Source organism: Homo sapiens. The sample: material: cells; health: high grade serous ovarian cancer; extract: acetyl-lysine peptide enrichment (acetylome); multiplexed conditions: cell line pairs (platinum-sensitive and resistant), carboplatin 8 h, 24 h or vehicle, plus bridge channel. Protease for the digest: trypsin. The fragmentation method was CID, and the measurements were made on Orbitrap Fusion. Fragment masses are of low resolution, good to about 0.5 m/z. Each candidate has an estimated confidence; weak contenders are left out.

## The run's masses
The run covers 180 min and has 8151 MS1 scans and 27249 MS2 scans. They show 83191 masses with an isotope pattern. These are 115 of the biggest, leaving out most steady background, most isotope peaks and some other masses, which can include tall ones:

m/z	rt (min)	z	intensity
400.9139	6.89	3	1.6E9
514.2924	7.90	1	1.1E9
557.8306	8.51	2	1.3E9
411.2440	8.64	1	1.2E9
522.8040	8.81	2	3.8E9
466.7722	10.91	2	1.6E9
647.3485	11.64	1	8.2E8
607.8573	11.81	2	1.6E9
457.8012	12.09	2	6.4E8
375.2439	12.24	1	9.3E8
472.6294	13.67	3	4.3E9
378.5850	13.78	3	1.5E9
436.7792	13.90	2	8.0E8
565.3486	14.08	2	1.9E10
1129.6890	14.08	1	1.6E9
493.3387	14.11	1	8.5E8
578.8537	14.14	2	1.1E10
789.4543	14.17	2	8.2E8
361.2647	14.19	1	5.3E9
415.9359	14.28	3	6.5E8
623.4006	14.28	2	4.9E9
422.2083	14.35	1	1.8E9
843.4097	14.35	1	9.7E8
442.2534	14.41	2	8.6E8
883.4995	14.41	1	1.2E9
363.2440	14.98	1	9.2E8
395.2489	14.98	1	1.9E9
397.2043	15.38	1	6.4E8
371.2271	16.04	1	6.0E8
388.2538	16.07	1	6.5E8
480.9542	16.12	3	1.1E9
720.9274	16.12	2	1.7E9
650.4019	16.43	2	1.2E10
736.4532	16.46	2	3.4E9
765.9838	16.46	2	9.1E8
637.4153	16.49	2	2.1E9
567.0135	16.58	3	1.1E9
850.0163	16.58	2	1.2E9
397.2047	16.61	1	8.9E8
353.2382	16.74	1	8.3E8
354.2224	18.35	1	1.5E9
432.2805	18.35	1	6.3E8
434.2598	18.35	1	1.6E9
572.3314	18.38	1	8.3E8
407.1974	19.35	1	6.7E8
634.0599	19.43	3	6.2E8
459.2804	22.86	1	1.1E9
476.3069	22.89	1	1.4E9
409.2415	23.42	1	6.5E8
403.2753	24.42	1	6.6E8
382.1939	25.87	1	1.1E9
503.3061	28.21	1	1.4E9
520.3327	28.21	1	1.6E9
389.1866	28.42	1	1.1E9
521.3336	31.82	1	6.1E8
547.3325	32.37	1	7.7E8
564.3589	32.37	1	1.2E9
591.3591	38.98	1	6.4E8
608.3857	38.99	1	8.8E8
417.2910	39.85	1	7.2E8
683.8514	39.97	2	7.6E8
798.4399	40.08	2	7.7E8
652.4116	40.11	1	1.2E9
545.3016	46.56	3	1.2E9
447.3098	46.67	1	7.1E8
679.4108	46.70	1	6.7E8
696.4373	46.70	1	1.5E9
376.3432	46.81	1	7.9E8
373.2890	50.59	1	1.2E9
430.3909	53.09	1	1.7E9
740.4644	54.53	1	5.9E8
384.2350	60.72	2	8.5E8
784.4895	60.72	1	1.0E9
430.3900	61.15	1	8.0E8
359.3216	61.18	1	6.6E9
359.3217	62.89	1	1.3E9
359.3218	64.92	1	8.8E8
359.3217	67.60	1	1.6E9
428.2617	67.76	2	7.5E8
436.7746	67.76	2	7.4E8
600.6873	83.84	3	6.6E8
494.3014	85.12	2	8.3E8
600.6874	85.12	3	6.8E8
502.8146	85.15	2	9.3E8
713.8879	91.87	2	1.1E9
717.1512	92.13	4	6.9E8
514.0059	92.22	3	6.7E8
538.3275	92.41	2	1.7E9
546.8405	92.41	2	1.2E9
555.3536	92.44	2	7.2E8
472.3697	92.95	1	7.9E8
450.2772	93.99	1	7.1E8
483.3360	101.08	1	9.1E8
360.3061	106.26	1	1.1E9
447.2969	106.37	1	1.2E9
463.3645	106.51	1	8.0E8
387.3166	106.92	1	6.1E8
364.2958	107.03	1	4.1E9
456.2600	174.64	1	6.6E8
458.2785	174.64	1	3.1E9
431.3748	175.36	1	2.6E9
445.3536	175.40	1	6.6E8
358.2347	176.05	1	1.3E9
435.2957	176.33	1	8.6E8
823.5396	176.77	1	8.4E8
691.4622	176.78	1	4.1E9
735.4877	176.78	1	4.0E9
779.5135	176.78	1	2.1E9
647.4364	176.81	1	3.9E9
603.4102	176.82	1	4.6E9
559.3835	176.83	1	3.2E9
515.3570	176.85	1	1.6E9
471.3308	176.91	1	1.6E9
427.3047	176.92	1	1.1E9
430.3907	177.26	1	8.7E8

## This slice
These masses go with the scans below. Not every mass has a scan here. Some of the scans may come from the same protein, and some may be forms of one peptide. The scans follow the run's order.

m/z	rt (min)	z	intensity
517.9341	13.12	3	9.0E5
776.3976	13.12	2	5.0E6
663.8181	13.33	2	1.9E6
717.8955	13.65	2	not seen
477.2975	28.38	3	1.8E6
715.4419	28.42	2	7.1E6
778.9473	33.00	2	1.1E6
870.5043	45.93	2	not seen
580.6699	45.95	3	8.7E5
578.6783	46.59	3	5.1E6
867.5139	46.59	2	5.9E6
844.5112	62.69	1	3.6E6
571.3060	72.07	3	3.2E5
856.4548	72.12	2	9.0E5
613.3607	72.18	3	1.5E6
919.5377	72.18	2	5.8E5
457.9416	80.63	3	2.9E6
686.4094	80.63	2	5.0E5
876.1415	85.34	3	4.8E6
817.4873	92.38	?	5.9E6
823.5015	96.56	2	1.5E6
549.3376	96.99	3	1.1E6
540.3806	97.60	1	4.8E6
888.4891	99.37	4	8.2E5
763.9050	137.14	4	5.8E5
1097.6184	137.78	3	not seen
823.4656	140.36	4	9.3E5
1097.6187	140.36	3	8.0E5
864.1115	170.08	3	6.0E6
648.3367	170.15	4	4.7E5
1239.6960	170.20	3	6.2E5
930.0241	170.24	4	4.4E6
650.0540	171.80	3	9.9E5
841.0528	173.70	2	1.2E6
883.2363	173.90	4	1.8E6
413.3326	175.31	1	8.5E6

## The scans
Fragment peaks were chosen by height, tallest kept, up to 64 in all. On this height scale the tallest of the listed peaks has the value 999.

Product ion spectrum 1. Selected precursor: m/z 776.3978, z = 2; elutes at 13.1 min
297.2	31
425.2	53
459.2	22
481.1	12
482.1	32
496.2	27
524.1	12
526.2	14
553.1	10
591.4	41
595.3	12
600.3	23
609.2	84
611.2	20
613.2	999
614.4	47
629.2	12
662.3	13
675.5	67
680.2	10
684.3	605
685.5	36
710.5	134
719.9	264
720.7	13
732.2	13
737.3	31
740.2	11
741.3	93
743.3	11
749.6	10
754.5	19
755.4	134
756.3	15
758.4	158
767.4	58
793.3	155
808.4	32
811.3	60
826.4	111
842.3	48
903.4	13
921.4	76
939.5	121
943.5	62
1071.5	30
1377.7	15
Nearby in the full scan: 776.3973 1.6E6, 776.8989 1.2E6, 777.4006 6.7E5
Identified fragments:
* 459.2 = y4
* 600.3 = y11++
* 609.2 = b6
* 613.2 = y6
* 614.4 = y6 M+1
* 684.3 = y13++
* 710.5 = b7
* 719.9 = y14++
* 741.3 = y7
* 767.4 = p-H2O++
* 793.3 = b8-H2O
* 811.3 = b8
* 842.3 = y8
* 921.4 = b9-H2O
* 939.5 = b9
* 943.5 = y9
* 1071.5 = y10
* 1377.7 = b14
Candidate sequences:
1) [Acetyl]-AAPAQQTTQPGGGK[Acetyl]R (confidence 99%)

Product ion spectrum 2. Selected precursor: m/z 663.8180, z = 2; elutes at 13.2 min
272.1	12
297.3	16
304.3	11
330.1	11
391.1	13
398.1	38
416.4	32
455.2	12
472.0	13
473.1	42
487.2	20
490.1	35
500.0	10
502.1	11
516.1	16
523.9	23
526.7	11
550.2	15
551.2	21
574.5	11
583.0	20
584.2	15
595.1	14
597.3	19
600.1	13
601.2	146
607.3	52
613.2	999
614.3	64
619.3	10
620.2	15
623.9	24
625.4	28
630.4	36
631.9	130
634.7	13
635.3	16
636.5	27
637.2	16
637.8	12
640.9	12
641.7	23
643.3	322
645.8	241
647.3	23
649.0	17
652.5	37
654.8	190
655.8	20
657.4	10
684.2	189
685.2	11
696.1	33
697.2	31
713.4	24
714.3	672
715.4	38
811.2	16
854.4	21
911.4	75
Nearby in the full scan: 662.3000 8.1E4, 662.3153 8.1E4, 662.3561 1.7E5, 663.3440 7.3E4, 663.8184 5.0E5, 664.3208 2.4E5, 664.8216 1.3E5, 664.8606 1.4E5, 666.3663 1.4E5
Identified fragments:
* 398.1 = b4-H2O
* 473.1 = b5
* 607.3 = y11++
* 613.2 = y5
* 614.3 = y5 M+1
* 625.4 = b6-H2O
* 643.3 = b6
* 654.8 = p-H2O++
* 684.2 = y6
* 685.2 = y6 M+1
* 714.3 = b7
* 715.4 = b7 M+1
* 854.4 = y7
* 911.4 = y8
Candidate sequences:
1) [Acetyl]-ANSTGK[Acetyl]APPDER (confidence 99%)

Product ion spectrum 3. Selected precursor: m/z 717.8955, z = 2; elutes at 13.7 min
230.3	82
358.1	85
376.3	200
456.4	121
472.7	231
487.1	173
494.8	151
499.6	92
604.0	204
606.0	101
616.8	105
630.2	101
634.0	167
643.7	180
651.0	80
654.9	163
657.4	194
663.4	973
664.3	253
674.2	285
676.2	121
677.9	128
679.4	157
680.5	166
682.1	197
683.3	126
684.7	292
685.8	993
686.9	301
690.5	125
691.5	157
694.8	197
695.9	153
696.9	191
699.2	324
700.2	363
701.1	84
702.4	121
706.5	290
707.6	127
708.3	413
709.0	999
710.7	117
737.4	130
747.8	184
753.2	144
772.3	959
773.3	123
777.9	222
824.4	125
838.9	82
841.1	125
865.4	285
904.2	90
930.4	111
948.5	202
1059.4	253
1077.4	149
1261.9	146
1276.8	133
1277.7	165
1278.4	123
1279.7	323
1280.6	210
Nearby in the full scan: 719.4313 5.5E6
Identified fragments:
* 358.1 = b1
* 376.3 = y1
* 487.1 = b2
* 657.4 = b3
* 663.4 = y4
* 664.3 = y4 M+1
* 709.0 = p-H2O++
* 772.3 = b4
* 773.3 = b4 M+1
* 930.4 = b6
* 948.5 = y6
* 1059.4 = b7
* 1077.4 = y7
Candidate sequences:
1) [TMT6plex]-QEK[Acetyl]DGTEK[TMT6plex] (confidence 99%)

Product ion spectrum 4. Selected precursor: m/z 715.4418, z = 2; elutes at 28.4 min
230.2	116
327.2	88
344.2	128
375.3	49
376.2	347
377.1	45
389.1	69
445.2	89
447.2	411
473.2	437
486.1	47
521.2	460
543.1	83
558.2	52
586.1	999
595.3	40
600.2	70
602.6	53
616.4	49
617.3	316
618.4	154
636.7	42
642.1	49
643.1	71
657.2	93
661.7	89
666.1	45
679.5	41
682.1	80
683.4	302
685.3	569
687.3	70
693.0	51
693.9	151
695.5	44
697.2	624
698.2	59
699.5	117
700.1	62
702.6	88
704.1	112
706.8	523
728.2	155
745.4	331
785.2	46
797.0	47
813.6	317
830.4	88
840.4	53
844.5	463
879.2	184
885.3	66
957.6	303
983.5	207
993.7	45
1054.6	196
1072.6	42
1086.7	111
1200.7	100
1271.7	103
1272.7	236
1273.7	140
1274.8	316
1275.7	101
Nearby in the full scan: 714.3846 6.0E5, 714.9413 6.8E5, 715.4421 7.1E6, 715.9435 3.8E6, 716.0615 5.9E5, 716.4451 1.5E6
Identified fragments:
* 344.2 = b1
* 376.2 = y1
* 377.1 = y1 M+1
* 445.2 = a2
* 447.2 = y2
* 473.2 = b2
* 558.2 = a3
* 617.3 = y3
* 618.4 = y3 M+1
* 685.3 = b4
* 706.8 = p-H2O++
* 745.4 = y4
* 813.6 = b5
* 844.5 = y5
* 957.6 = y6
* 983.5 = b6
* 1054.6 = b7
* 1086.7 = y7
Candidate sequences:
1) [TMT6plex]-NELVQK[Acetyl]AK[TMT6plex] (confidence 99%)

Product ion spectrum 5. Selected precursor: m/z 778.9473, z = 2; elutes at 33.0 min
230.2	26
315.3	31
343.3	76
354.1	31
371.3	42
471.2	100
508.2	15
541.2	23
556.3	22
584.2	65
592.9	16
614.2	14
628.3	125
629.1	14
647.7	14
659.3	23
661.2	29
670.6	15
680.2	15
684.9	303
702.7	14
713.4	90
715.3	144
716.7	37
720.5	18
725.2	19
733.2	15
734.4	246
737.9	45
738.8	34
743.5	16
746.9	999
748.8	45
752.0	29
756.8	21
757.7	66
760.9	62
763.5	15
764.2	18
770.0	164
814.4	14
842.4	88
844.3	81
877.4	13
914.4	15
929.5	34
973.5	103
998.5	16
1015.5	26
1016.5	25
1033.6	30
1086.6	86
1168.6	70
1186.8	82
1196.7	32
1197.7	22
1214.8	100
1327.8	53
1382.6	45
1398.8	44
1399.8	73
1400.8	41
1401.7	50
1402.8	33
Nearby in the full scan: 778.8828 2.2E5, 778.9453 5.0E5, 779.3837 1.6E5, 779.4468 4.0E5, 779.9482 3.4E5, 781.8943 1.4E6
Identified fragments:
* 315.3 = a1
* 343.3 = b1
* 354.1 = y3-NH3
* 371.3 = y3
* 471.2 = b2
* 541.2 = y4
* 556.3 = a3
* 584.2 = b3
* 628.3 = y5
* 629.1 = y5 M+1
* 713.4 = b4
* 715.3 = y6
* 770.0 = p-H2O++
* 842.4 = b5
* 844.3 = y7
* 929.5 = b6
* 973.5 = y8
* 1086.6 = y9
* 1168.6 = b8-H2O
* 1186.8 = b8
* 1196.7 = y10-H2O
* 1214.8 = y10
* 1382.6 = b10
Candidate sequences:
1) [TMT6plex]-LQIEESSK[Acetyl]PVR (confidence 99%)

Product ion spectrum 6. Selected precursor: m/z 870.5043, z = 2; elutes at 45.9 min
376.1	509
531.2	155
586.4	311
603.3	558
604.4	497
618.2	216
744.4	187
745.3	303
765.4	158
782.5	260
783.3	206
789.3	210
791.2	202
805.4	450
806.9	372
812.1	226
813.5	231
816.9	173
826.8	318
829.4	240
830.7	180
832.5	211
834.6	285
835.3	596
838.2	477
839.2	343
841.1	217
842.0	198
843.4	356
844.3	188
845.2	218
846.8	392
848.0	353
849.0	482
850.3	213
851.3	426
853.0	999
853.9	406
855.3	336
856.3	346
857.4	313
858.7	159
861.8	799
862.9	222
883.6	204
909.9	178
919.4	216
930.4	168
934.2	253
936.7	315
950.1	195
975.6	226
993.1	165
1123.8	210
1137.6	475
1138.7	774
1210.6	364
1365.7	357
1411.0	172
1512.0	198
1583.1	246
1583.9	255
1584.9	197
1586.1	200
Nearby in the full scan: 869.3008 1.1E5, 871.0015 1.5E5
Identified fragments:
* 376.1 = y1
* 531.2 = b3
* 603.3 = y3
* 618.2 = b4
* 765.4 = b5
* 805.4 = y5
* 861.8 = p-H2O++
* 975.6 = y6
* 1137.6 = b8
Candidate sequences:
1) [TMT6plex]-TSLSFK[Acetyl]SDQVK[TMT6plex] (confidence 90%)

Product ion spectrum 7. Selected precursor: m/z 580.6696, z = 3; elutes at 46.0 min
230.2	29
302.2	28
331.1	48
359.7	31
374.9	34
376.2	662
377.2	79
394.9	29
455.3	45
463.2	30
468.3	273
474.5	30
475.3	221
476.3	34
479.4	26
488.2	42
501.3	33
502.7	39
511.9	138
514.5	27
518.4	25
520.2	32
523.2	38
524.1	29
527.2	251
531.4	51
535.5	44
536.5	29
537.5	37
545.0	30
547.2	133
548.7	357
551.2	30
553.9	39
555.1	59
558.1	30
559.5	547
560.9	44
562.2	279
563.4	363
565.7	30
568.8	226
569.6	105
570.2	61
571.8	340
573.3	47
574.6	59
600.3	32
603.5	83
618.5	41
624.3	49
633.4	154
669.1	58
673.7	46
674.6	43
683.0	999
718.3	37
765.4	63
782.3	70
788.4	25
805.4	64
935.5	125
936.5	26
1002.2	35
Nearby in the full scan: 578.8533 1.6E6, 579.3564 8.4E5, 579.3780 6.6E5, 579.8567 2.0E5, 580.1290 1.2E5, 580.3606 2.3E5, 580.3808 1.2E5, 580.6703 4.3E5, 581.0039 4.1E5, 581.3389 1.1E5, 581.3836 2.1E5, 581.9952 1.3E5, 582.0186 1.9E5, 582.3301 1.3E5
The same neutral mass as scan 6, at another charge and at about the same time. Recurring here: that scan's b3, b5, y1, y3 and y5.
Identified fragments:
* 331.1 = b1
* 376.2 = y1
* 377.2 = y1 M+1
* 468.3 = b6++
* 475.3 = y2
* 476.3 = y2 M+1
* 488.2 = y6++
* 511.9 = b7++
* 531.4 = b3
* 562.2 = y7++
* 600.3 = b4-H2O
* 603.5 = y3
* 633.4 = b9++
* 683.0 = b10++
* 718.3 = y4
* 765.4 = b5
* 805.4 = y5
* 935.5 = b6
* 936.5 = b6 M+1
Candidate sequences:
1) [TMT6plex]-TSLSFK[Acetyl]SDQVK[TMT6plex] (confidence 99%)

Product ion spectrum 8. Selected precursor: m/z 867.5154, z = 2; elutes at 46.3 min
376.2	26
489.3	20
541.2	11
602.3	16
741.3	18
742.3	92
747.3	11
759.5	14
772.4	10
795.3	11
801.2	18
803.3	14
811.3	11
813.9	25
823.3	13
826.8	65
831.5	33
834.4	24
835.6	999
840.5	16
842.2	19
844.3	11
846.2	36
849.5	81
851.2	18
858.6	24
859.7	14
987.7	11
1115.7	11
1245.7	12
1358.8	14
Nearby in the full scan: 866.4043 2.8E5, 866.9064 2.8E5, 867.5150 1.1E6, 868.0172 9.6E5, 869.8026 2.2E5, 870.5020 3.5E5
Identified fragments:
* 376.2 = y1
* 489.3 = y2
* 1245.7 = b8
Candidate sequences:
1) [TMT6plex]-EM[Oxidation]LQQSK[Acetyl]ILK[TMT6plex] (confidence 90%)

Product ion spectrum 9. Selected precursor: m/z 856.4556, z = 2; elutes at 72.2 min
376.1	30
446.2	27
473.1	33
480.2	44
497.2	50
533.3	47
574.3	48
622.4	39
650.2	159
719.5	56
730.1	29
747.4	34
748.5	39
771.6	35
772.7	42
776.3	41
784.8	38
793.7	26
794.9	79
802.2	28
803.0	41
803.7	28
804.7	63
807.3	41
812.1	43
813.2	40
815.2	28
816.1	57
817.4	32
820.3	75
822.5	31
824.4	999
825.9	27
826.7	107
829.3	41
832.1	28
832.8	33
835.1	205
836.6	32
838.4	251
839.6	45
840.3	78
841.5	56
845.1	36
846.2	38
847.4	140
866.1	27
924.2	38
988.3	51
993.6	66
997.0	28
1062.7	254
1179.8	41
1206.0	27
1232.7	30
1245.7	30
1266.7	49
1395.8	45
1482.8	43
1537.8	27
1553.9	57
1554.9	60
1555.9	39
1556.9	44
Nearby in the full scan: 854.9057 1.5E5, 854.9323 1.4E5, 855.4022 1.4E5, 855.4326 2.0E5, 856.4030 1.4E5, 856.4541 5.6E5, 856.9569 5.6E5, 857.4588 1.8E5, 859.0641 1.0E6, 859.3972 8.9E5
Identified fragments:
* 446.2 = y4
* 533.3 = y5
* 622.4 = a3
* 650.2 = b3
* 747.4 = b4
* 847.4 = p-H2O++
* 993.6 = b6
* 1062.7 = y9
* 1179.8 = b7
* 1232.7 = y10
* 1266.7 = b8
* 1395.8 = y11
* 1537.8 = b11
Candidate sequences:
1) [TMT6plex]-SYK[Acetyl]PVFWSPSSR (confidence 99%)

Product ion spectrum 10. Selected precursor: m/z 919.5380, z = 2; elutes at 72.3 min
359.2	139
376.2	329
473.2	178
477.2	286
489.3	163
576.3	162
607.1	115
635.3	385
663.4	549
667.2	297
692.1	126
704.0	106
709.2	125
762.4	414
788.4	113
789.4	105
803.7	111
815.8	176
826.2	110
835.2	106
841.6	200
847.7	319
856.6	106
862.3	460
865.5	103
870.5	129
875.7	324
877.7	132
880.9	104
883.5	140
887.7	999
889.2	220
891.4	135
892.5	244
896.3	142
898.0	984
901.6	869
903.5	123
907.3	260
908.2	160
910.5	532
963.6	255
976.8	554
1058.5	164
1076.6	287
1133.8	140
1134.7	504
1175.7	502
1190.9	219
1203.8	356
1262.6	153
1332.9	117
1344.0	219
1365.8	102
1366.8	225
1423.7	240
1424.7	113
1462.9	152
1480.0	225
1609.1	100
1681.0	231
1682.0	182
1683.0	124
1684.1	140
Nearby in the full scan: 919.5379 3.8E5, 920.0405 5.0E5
Identified fragments:
* 359.2 = b1
* 376.2 = y1
* 477.2 = y2
* 576.3 = y3
* 635.3 = b3
* 663.4 = y4
* 667.2 = y10++
* 692.1 = b4
* 762.4 = y5
* 862.3 = b5
* 875.7 = y6
* 910.5 = p-H2O++
* 963.6 = b6
* 976.8 = y7
* 1058.5 = b7-H2O
* 1076.6 = b7
* 1175.7 = b8
* 1203.8 = y9
* 1262.6 = b9
* 1332.9 = y10
* 1462.9 = b11
* 1480.0 = y11
Candidate sequences:
1) [TMT6plex]-EFEGK[Acetyl]TLVSVTK[TMT6plex] (confidence 99%)

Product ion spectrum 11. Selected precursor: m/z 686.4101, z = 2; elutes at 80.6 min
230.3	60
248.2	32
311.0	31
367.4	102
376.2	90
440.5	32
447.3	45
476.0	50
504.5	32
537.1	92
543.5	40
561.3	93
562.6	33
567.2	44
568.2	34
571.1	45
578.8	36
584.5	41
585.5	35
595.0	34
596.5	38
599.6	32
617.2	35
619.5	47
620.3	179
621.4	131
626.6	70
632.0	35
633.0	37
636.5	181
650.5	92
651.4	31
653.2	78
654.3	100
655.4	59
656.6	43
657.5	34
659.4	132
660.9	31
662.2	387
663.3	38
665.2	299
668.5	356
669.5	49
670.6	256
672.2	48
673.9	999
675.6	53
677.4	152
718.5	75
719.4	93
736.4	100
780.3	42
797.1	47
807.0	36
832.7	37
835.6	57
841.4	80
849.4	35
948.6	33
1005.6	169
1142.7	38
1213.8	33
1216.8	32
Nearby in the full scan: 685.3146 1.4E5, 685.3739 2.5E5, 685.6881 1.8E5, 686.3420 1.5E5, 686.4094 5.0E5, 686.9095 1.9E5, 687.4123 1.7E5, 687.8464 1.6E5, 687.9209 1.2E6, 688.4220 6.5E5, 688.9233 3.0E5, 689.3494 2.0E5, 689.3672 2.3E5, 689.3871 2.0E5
Identified fragments:
* 367.4 = b1 or b5++
* 537.1 = b3
* 636.5 = b4
* 677.4 = p-H2O++
* 719.4 = y6-NH3
* 736.4 = y6
* 835.6 = y7
* 948.6 = y8
* 1005.6 = y9
Candidate sequences:
1) [TMT6plex]-HGLVPFAFVR (confidence 90%)

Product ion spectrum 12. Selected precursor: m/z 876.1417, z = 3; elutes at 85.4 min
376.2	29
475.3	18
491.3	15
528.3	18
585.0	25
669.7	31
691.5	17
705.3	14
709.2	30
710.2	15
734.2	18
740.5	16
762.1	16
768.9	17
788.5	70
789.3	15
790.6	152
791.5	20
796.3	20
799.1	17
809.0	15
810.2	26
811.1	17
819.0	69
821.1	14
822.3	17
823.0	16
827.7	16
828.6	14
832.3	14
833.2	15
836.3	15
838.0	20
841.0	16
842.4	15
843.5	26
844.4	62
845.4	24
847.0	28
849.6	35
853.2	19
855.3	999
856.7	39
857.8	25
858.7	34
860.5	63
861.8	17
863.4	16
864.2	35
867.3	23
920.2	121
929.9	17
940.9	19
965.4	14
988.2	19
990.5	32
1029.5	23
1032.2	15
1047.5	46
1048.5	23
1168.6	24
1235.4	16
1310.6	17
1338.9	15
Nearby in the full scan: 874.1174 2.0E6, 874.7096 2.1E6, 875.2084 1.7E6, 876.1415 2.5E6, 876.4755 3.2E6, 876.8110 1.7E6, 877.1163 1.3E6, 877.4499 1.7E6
Identified fragments:
* 376.2 = y1
* 585.0 = b12++
* 788.5 = y5
* 789.3 = y5 M+1
* 790.6 = b15++
* 819.0 = b16++
* 920.2 = b18++
* 990.5 = y7
* 1029.5 = y8-H2O
* 1047.5 = y8
* 1048.5 = y8 M+1
* 1168.6 = b12
Candidate sequences:
1) [TMT6plex]-SAPGAASAAAALK[Acetyl]QLGDSPAEDK[TMT6plex] (confidence 99%)

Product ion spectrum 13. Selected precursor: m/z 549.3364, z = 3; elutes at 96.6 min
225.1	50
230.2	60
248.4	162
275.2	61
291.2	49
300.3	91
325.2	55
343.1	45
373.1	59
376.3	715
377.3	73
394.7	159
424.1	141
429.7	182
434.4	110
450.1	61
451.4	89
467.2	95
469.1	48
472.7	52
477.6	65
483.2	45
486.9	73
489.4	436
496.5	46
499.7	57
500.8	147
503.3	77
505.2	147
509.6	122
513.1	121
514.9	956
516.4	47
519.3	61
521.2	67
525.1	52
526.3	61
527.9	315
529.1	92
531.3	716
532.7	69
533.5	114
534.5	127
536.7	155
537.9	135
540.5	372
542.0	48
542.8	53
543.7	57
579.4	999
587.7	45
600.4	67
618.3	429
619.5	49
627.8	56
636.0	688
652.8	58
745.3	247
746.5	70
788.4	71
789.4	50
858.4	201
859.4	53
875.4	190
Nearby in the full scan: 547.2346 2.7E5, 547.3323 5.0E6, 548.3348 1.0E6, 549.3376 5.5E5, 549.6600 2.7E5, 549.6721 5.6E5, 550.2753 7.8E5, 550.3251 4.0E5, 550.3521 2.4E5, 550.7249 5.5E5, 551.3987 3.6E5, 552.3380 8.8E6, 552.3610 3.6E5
Identified fragments:
* 373.1 = b4++
* 376.3 = y1
* 377.3 = y1 M+1
* 394.7 = y4++
* 429.7 = b5++
* 451.4 = y5++
* 489.4 = y2
* 514.9 = b6++
* 579.4 = b7++
* 600.4 = y3-H2O
* 618.3 = y3
* 619.5 = y3 M+1
* 636.0 = b8++
* 745.3 = b4
* 746.5 = b4 M+1
* 788.4 = y4
* 858.4 = b5
* 859.4 = b5 M+1
Candidate sequences:
1) [TMT6plex]-EIC[Carbamidomethyl]LLK[Acetyl]ELK[TMT6plex] (confidence 98%)

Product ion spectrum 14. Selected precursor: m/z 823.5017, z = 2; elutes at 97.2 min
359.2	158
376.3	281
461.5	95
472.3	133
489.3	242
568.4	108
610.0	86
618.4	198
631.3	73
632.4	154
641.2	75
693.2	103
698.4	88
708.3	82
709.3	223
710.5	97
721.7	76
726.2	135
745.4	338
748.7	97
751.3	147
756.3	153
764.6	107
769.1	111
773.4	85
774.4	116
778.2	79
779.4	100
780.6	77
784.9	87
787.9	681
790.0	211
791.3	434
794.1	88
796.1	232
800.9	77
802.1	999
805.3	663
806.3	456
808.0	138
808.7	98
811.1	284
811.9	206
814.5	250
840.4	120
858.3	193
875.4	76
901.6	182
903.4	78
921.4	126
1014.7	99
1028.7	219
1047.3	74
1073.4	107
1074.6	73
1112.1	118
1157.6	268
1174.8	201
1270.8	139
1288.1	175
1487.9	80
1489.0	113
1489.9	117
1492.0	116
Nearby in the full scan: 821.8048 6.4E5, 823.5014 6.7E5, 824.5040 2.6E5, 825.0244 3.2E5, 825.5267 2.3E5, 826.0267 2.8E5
The same neutral mass as scan 13, in a different charge state. The peaks in common include scan 13's b4, b5, y1, y2 and y3.
Identified fragments:
* 359.2 = b1
* 376.3 = y1
* 472.3 = b2
* 489.3 = y2
* 618.4 = y3
* 632.4 = b3
* 745.4 = b4
* 814.5 = p-H2O++
* 840.4 = b5-H2O
* 858.3 = b5
* 901.6 = y5
* 1014.7 = y6
* 1028.7 = b6
* 1157.6 = b7
* 1174.8 = y7
* 1270.8 = b8
Candidate sequences:
1) [TMT6plex]-EIC[Carbamidomethyl]LLK[Acetyl]ELK[TMT6plex] (confidence 99%)

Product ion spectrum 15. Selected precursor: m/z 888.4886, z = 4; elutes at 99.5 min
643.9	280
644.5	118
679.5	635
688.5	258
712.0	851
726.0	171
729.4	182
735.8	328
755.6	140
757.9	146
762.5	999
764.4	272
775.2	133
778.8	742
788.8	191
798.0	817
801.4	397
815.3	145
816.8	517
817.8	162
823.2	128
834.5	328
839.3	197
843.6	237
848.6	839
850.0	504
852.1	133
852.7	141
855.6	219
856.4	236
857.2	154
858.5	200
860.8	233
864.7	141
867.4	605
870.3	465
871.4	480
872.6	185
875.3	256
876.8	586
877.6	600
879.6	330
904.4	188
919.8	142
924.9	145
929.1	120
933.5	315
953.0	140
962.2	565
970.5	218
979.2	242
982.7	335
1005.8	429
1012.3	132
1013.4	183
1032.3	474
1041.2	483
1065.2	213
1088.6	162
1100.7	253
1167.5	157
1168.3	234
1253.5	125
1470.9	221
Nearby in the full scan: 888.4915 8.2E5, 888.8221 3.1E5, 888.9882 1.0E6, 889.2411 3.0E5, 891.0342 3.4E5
Identified fragments:
* 712.0 = y10++
* 762.5 = y11++
* 798.0 = y12++
* 834.5 = b14-H2O++
* 843.6 = b14++
* 848.6 = y13++
* 870.3 = y5
* 904.4 = b6
* 933.5 = y14++
* 962.2 = y15++
* 979.2 = b16++
* 1041.2 = y17++
* 1065.2 = b18++
* 1100.7 = b8
* 1470.9 = b11
Candidate sequences:
1) [TMT6plex]-VVLAYEPVWAIGTGK[Acetyl]TATPQQAQEVHEK[TMT6plex] (confidence 90%)

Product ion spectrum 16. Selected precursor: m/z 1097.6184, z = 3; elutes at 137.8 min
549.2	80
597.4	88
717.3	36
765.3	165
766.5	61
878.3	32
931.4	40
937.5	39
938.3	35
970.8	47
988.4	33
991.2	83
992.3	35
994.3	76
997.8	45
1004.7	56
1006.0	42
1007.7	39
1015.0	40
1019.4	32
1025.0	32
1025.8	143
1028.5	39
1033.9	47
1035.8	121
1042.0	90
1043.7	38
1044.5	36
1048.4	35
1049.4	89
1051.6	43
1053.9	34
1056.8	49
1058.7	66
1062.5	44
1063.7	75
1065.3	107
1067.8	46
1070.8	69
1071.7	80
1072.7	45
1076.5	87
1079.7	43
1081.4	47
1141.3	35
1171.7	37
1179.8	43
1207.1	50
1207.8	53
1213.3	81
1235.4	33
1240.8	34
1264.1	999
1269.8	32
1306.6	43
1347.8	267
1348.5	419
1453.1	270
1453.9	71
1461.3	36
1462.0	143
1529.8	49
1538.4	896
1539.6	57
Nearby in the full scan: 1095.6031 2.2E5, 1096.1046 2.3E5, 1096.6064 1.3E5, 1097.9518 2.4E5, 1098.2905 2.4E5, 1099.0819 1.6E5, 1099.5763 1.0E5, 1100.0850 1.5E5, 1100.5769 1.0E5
Identified fragments:
* 597.4 = y5
* 765.3 = y7
* 766.5 = y7 M+1
* 1025.8 = b25+++
* 1035.8 = b15++
* 1042.0 = y20++
* 1264.1 = b20++
* 1347.8 = b22++
* 1453.1 = b24++
Candidate sequences:
1) [TMT6plex]-K[TMT6plex]PADIPQGSLAYLEQASANIPAPLK[Acetyl]PT (confidence 90%)

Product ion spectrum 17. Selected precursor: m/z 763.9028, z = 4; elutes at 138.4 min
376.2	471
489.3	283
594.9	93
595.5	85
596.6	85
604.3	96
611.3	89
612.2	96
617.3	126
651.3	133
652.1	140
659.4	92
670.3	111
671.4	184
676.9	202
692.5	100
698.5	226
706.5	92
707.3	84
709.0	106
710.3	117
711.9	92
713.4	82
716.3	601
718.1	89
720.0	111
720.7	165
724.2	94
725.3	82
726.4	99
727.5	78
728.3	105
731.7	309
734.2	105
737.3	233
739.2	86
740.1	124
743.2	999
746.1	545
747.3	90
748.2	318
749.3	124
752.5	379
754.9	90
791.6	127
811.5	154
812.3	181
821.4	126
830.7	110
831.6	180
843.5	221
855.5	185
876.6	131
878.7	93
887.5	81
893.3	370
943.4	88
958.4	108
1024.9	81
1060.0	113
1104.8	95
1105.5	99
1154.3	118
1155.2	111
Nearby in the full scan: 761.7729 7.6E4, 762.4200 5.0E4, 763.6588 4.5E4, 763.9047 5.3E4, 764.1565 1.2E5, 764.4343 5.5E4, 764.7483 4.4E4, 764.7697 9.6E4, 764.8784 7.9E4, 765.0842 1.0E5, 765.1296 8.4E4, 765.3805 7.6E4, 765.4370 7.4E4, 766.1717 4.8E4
Identified fragments:
* 376.2 = y1
* 489.3 = y2
* 594.9 = b8++
* 617.3 = y3
* 651.3 = b9++
* 716.3 = b10++
* 811.5 = y11++
* 878.7 = b13++ or b6
* 1104.8 = b16++
* 1154.3 = b17++
Candidate sequences:
1) [TMT6plex]-HGLEVIYM[Oxidation]IEPIDEYC[Carbamidomethyl]VQQLK[TMT6plex] with an M+1 precursor (confidence 65%)
2) something else (confidence 35%)

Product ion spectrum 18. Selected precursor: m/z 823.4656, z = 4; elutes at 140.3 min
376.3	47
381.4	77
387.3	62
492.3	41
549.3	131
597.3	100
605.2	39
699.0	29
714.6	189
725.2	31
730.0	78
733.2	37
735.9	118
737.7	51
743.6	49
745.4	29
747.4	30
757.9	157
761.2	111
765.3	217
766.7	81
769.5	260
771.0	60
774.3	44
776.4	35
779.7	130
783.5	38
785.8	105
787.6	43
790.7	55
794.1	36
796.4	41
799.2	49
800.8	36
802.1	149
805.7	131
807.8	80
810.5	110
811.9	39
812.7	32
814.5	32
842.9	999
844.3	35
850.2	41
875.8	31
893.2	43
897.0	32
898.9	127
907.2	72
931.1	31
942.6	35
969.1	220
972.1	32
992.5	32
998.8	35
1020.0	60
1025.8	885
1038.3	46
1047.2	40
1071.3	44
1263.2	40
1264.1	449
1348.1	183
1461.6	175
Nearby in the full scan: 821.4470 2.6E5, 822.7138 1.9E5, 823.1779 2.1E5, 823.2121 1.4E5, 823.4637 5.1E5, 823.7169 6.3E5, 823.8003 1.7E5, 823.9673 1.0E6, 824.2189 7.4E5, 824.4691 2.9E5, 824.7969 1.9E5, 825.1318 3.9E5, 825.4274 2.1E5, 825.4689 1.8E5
The same neutral mass as scan 16, in a different charge state, but 3 min later. The peaks in common include scan 16's b20++, b22++, b25+++, y5 and y7.
Identified fragments:
* 387.3 = y3
* 492.3 = b5++
* 597.3 = y5
* 747.4 = y7-H2O
* 765.3 = y7
* 769.5 = b11++
* 796.4 = y15++
* 907.2 = b13++
* 992.5 = y9
* 1025.8 = b25+++
* 1071.3 = b16++
* 1264.1 = b20++
* 1348.1 = b22++
Candidate sequences:
1) [TMT6plex]-K[TMT6plex]PADIPQGSLAYLEQASANIPAPLK[Acetyl]PT (confidence 99%)

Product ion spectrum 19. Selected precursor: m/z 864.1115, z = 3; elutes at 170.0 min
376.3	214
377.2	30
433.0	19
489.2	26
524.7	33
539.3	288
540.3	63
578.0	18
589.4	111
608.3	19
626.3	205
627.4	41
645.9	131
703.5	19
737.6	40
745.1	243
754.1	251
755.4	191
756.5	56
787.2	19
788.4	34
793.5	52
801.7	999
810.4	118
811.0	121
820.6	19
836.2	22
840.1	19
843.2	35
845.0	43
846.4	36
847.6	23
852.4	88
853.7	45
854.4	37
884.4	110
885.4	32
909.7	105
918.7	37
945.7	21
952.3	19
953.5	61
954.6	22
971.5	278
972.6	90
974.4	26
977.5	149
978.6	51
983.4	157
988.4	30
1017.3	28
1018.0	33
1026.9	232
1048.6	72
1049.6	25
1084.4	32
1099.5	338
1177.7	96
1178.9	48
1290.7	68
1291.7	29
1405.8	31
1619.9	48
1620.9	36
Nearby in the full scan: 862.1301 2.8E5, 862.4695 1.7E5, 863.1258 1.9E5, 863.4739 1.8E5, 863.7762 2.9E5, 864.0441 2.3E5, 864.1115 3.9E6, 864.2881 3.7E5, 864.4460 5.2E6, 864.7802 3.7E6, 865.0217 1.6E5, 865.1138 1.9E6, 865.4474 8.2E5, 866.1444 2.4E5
Identified fragments:
* 376.3 = y1
* 377.2 = y1 M+1
* 539.3 = y2
* 540.3 = y2 M+1
* 589.4 = b9++
* 626.3 = y3
* 627.4 = y3 M+1
* 645.9 = b10++
* 745.1 = b12-H2O++
* 754.1 = b12++
* 755.4 = y4
* 756.5 = y4 M+1
* 793.5 = b5
* 801.7 = b13-H2O++
* 810.4 = b13++
* 845.0 = b14-H2O++
* 846.4 = b6-H2O
* 847.6 = b6-H2O M+1
* 884.4 = y5
* 885.4 = y5 M+1
* 909.7 = b15-H2O++
* 918.7 = b15++
* 953.5 = y6-H2O
* 954.6 = y6-H2O M+1
* 971.5 = y6
* 972.6 = y6 M+1
* 977.5 = b7
* 978.6 = b7 M+1
* 983.4 = b16++
* 1026.9 = b17++
* 1048.6 = b8
* 1049.6 = b8 M+1
* 1084.4 = y7
* 1177.7 = b9
* 1290.7 = b10
* 1291.7 = b10 M+1
* 1405.8 = b11
* 1619.9 = b13
* 1620.9 = b13 M+1
Candidate sequences:
1) [TMT6plex]-TAFDEAIAELDTLSEESYK[TMT6plex] (confidence 99%)

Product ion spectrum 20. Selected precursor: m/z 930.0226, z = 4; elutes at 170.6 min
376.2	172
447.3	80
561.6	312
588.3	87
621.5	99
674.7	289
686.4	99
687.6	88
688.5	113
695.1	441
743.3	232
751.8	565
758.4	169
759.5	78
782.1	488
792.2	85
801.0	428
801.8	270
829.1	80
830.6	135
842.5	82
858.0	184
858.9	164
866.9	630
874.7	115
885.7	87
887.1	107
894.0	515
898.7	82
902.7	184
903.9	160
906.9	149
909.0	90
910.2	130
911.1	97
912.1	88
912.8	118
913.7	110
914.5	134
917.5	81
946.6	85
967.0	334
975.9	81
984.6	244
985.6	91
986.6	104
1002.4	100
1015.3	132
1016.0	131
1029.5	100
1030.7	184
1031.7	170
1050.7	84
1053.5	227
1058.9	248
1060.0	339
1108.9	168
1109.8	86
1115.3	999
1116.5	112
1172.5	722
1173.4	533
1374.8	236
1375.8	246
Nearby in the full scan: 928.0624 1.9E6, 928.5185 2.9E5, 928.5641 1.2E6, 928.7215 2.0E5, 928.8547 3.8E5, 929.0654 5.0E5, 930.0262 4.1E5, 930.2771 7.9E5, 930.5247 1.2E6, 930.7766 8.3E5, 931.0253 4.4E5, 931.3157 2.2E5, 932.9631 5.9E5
Identified fragments:
* 447.3 = y2
* 561.6 = y3
* 674.7 = y4
* 695.1 = b11++
* 751.8 = b12++
* 758.4 = b5
* 759.5 = b5 M+1
* 866.9 = y11++
* 902.7 = y6
* 967.0 = y13++
* 984.6 = y7-NH3 or b18-H2O++
* 1002.4 = y14++
* 1030.7 = y15++
* 1108.9 = y17++
* 1172.5 = b19++
* 1374.8 = y10
* 1375.8 = y10 M+1
Candidate sequences:
1) [TMT6plex]-ELASQPDVDGFLVGGASLK[TMT6plex]PEFVDIINAK[TMT6plex] (confidence 99%)

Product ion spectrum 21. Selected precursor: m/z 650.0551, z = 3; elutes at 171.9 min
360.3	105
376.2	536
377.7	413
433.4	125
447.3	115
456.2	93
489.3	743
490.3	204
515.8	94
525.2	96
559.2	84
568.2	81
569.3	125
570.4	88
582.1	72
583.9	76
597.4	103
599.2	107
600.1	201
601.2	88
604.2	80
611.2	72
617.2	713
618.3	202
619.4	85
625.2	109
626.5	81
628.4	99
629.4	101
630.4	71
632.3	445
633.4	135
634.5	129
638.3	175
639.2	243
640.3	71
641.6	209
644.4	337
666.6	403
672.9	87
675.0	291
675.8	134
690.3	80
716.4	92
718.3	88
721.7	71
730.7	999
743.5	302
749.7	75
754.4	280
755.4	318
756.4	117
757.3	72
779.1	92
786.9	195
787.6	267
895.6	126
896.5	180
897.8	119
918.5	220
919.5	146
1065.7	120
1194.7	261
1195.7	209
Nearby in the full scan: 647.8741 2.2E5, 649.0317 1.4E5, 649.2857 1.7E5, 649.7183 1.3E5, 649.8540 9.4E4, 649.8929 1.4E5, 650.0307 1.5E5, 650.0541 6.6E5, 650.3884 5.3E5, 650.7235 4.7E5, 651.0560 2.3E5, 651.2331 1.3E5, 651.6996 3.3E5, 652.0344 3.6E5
Identified fragments:
* 376.2 = y1
* 377.7 = y4++
* 456.2 = b2
* 489.3 = y2
* 490.3 = y2 M+1
* 515.8 = y6++
* 569.3 = b3
* 597.4 = y7++
* 617.2 = y3
* 618.3 = y3 M+1
* 644.4 = p-H2O+++
* 666.6 = b8++
* 690.3 = y8++
* 730.7 = b9++
* 754.4 = y4
* 755.4 = b4
* 756.4 = b4 M+1
* 786.9 = b10++
* 918.5 = b5
* 919.5 = b5 M+1
* 1065.7 = b6
* 1194.7 = b7
* 1195.7 = b7 M+1
Candidate sequences:
1) [TMT6plex]-LILWYFEHQLK[TMT6plex] (confidence 99%)

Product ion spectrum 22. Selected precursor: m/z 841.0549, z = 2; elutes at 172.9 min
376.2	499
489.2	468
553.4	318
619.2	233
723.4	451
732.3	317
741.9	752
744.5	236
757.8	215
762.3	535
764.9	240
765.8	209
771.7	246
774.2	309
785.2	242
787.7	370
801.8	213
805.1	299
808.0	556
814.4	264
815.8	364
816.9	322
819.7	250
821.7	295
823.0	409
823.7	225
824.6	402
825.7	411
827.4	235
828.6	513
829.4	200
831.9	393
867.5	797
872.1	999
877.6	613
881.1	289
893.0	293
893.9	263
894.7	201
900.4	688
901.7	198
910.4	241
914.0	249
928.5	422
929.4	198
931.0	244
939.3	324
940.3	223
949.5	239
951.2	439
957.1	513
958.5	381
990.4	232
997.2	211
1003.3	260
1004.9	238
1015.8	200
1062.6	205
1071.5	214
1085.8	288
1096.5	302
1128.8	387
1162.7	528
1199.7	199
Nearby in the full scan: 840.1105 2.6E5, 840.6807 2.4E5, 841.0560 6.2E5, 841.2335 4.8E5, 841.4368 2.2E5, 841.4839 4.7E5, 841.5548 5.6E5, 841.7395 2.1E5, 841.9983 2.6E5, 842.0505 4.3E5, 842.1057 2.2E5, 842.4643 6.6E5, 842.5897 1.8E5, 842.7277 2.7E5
Identified fragments:
* 376.2 = y1
* 553.4 = b3
* 619.2 = y3
* 723.4 = b5
* 732.3 = y4
* 827.4 = y5-H2O
* 831.9 = p-H2O++
* 949.5 = b7
* 958.5 = y6
* 1062.6 = b8
* 1071.5 = y7
* 1128.8 = y8
Candidate sequences:
1) [TMT6plex]-PLLGLILLNEK[TMT6plex] (confidence 99%)

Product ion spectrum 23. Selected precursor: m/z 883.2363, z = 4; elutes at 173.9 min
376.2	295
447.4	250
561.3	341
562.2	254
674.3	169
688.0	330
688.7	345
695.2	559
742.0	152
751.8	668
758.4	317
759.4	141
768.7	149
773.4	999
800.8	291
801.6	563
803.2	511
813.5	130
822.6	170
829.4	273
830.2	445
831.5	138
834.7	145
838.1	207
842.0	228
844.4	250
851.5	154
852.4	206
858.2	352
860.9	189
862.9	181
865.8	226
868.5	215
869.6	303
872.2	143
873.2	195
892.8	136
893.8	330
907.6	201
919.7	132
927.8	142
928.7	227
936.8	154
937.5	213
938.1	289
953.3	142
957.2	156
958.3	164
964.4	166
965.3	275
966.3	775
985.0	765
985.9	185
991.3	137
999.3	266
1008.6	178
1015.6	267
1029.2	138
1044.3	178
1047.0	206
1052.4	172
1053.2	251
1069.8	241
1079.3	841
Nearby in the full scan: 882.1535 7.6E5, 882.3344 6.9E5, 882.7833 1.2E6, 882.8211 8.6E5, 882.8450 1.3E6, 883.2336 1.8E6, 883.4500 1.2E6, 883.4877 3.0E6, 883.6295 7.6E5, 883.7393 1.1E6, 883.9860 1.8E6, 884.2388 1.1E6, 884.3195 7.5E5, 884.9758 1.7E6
Relative to scan 20, the neutral mass is about 187.15 Da lighter. The peaks in common include scan 20's b5, y2, y3 and y4. Shifted by that mass, divided by the ion's charge: that scan's y13++ to 873.2.
Identified fragments:
* 376.2 = y1
* 447.4 = y2
* 561.3 = y3
* 674.3 = y4
* 688.0 = y10++
* 758.4 = b5
* 759.4 = b5 M+1
* 829.4 = b14++ or y12++
* 858.2 = b15++
* 873.2 = y13++
* 893.8 = b16++
* 936.8 = b17++ or y15++
Candidate sequences:
1) [TMT6plex]-ELASQPDVDGFLVGGASLK[Acetyl]PEFVDIINAK[TMT6plex] (confidence 90%)

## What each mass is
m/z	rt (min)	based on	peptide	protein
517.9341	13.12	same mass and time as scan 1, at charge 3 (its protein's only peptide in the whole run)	[Acetyl]-AAPAQQTTQPGGGK[Acetyl]R	THUMPD1 (rests on one peptide)
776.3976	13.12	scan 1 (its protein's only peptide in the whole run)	[Acetyl]-AAPAQQTTQPGGGK[Acetyl]R	THUMPD1 (rests on one peptide)
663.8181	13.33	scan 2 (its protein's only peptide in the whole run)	[Acetyl]-ANSTGK[Acetyl]APPDER	ARID2 (rests on one peptide)
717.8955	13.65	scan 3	[TMT6plex]-QEK[Acetyl]DGTEK[TMT6plex]	HMGA1
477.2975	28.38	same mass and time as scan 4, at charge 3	[TMT6plex]-NELVQK[Acetyl]AK[TMT6plex]	YWHAZ
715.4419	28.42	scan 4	[TMT6plex]-NELVQK[Acetyl]AK[TMT6plex]	YWHAZ
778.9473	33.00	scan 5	[TMT6plex]-LQIEESSK[Acetyl]PVR	GTF2F2
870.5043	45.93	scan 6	[TMT6plex]-TSLSFK[Acetyl]SDQVK[TMT6plex]	TRIM33
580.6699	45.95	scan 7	[TMT6plex]-TSLSFK[Acetyl]SDQVK[TMT6plex]	TRIM33
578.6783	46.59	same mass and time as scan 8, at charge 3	[TMT6plex]-EM[Oxidation]LQQSK[Acetyl]ILK[TMT6plex]	HSP90AA1 (or a close relative)
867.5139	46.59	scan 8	[TMT6plex]-EM[Oxidation]LQQSK[Acetyl]ILK[TMT6plex]	HSP90AA1 (or a close relative)
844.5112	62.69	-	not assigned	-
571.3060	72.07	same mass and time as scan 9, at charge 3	[TMT6plex]-SYK[Acetyl]PVFWSPSSR	IARS2
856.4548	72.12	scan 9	[TMT6plex]-SYK[Acetyl]PVFWSPSSR	IARS2
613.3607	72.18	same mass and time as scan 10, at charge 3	[TMT6plex]-EFEGK[Acetyl]TLVSVTK[TMT6plex]	HSP90AA1 (or a close relative)
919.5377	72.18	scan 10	[TMT6plex]-EFEGK[Acetyl]TLVSVTK[TMT6plex]	HSP90AA1 (or a close relative)
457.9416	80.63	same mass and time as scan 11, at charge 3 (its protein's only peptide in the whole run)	[TMT6plex]-HGLVPFAFVR	SRSF9 (rests on one peptide)
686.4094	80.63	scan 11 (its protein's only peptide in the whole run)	[TMT6plex]-HGLVPFAFVR	SRSF9 (rests on one peptide)
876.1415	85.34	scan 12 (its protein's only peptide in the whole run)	[TMT6plex]-SAPGAASAAAALK[Acetyl]QLGDSPAEDK[TMT6plex]	ZNF703 (rests on one peptide)
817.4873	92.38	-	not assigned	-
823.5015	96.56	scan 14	[TMT6plex]-EIC[Carbamidomethyl]LLK[Acetyl]ELK[TMT6plex]	CDK5
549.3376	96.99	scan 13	[TMT6plex]-EIC[Carbamidomethyl]LLK[Acetyl]ELK[TMT6plex]	CDK5
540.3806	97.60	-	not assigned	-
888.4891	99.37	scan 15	[TMT6plex]-VVLAYEPVWAIGTGK[Acetyl]TATPQQAQEVHEK[TMT6plex]	TPI1
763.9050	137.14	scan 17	[TMT6plex]-HGLEVIYM[Oxidation]IEPIDEYC[Carbamidomethyl]VQQLK[TMT6plex] with an M+1 precursor (uncertain)	HSP90AA1, if the peptide is right
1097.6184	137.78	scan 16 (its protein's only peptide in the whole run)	[TMT6plex]-K[TMT6plex]PADIPQGSLAYLEQASANIPAPLK[Acetyl]PT	MED28 (rests on one peptide)
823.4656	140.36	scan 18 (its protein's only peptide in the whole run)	[TMT6plex]-K[TMT6plex]PADIPQGSLAYLEQASANIPAPLK[Acetyl]PT	MED28 (rests on one peptide)
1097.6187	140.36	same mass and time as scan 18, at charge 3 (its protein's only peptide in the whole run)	[TMT6plex]-K[TMT6plex]PADIPQGSLAYLEQASANIPAPLK[Acetyl]PT	MED28 (rests on one peptide)
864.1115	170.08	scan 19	[TMT6plex]-TAFDEAIAELDTLSEESYK[TMT6plex]	YWHAZ
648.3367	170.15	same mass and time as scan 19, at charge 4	[TMT6plex]-TAFDEAIAELDTLSEESYK[TMT6plex]	YWHAZ
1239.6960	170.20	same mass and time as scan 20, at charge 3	[TMT6plex]-ELASQPDVDGFLVGGASLK[TMT6plex]PEFVDIINAK[TMT6plex]	TPI1
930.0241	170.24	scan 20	[TMT6plex]-ELASQPDVDGFLVGGASLK[TMT6plex]PEFVDIINAK[TMT6plex]	TPI1
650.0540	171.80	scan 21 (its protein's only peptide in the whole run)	[TMT6plex]-LILWYFEHQLK[TMT6plex]	CEBPZ (rests on one peptide)
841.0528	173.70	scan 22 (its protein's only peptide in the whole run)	[TMT6plex]-PLLGLILLNEK[TMT6plex]	XPO7 (or a close relative) (rests on one peptide)
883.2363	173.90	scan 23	[TMT6plex]-ELASQPDVDGFLVGGASLK[Acetyl]PEFVDIINAK[TMT6plex]	TPI1
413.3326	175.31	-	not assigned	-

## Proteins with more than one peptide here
- Scans 4 and 19: 2 peptides of 14-3-3 protein zeta/delta (YWHAZ, P63104). These scans cover residues 4-11 and 194-212 of its 245 residues.
- Scans 8 and 10: 2 peptides of Heat shock protein HSP 90-alpha (HSP90AA1, P07900). These scans cover residues 401-410 and 535-546 of its 732 residues. Each could also come from a close relative. Scan 17 may belong here too.
- Scans 15, 20 and 23: 2 peptides of Triosephosphate isomerase (TPI1, P60174). These scans cover residues 161-188 and 220-248 of its 249 residues.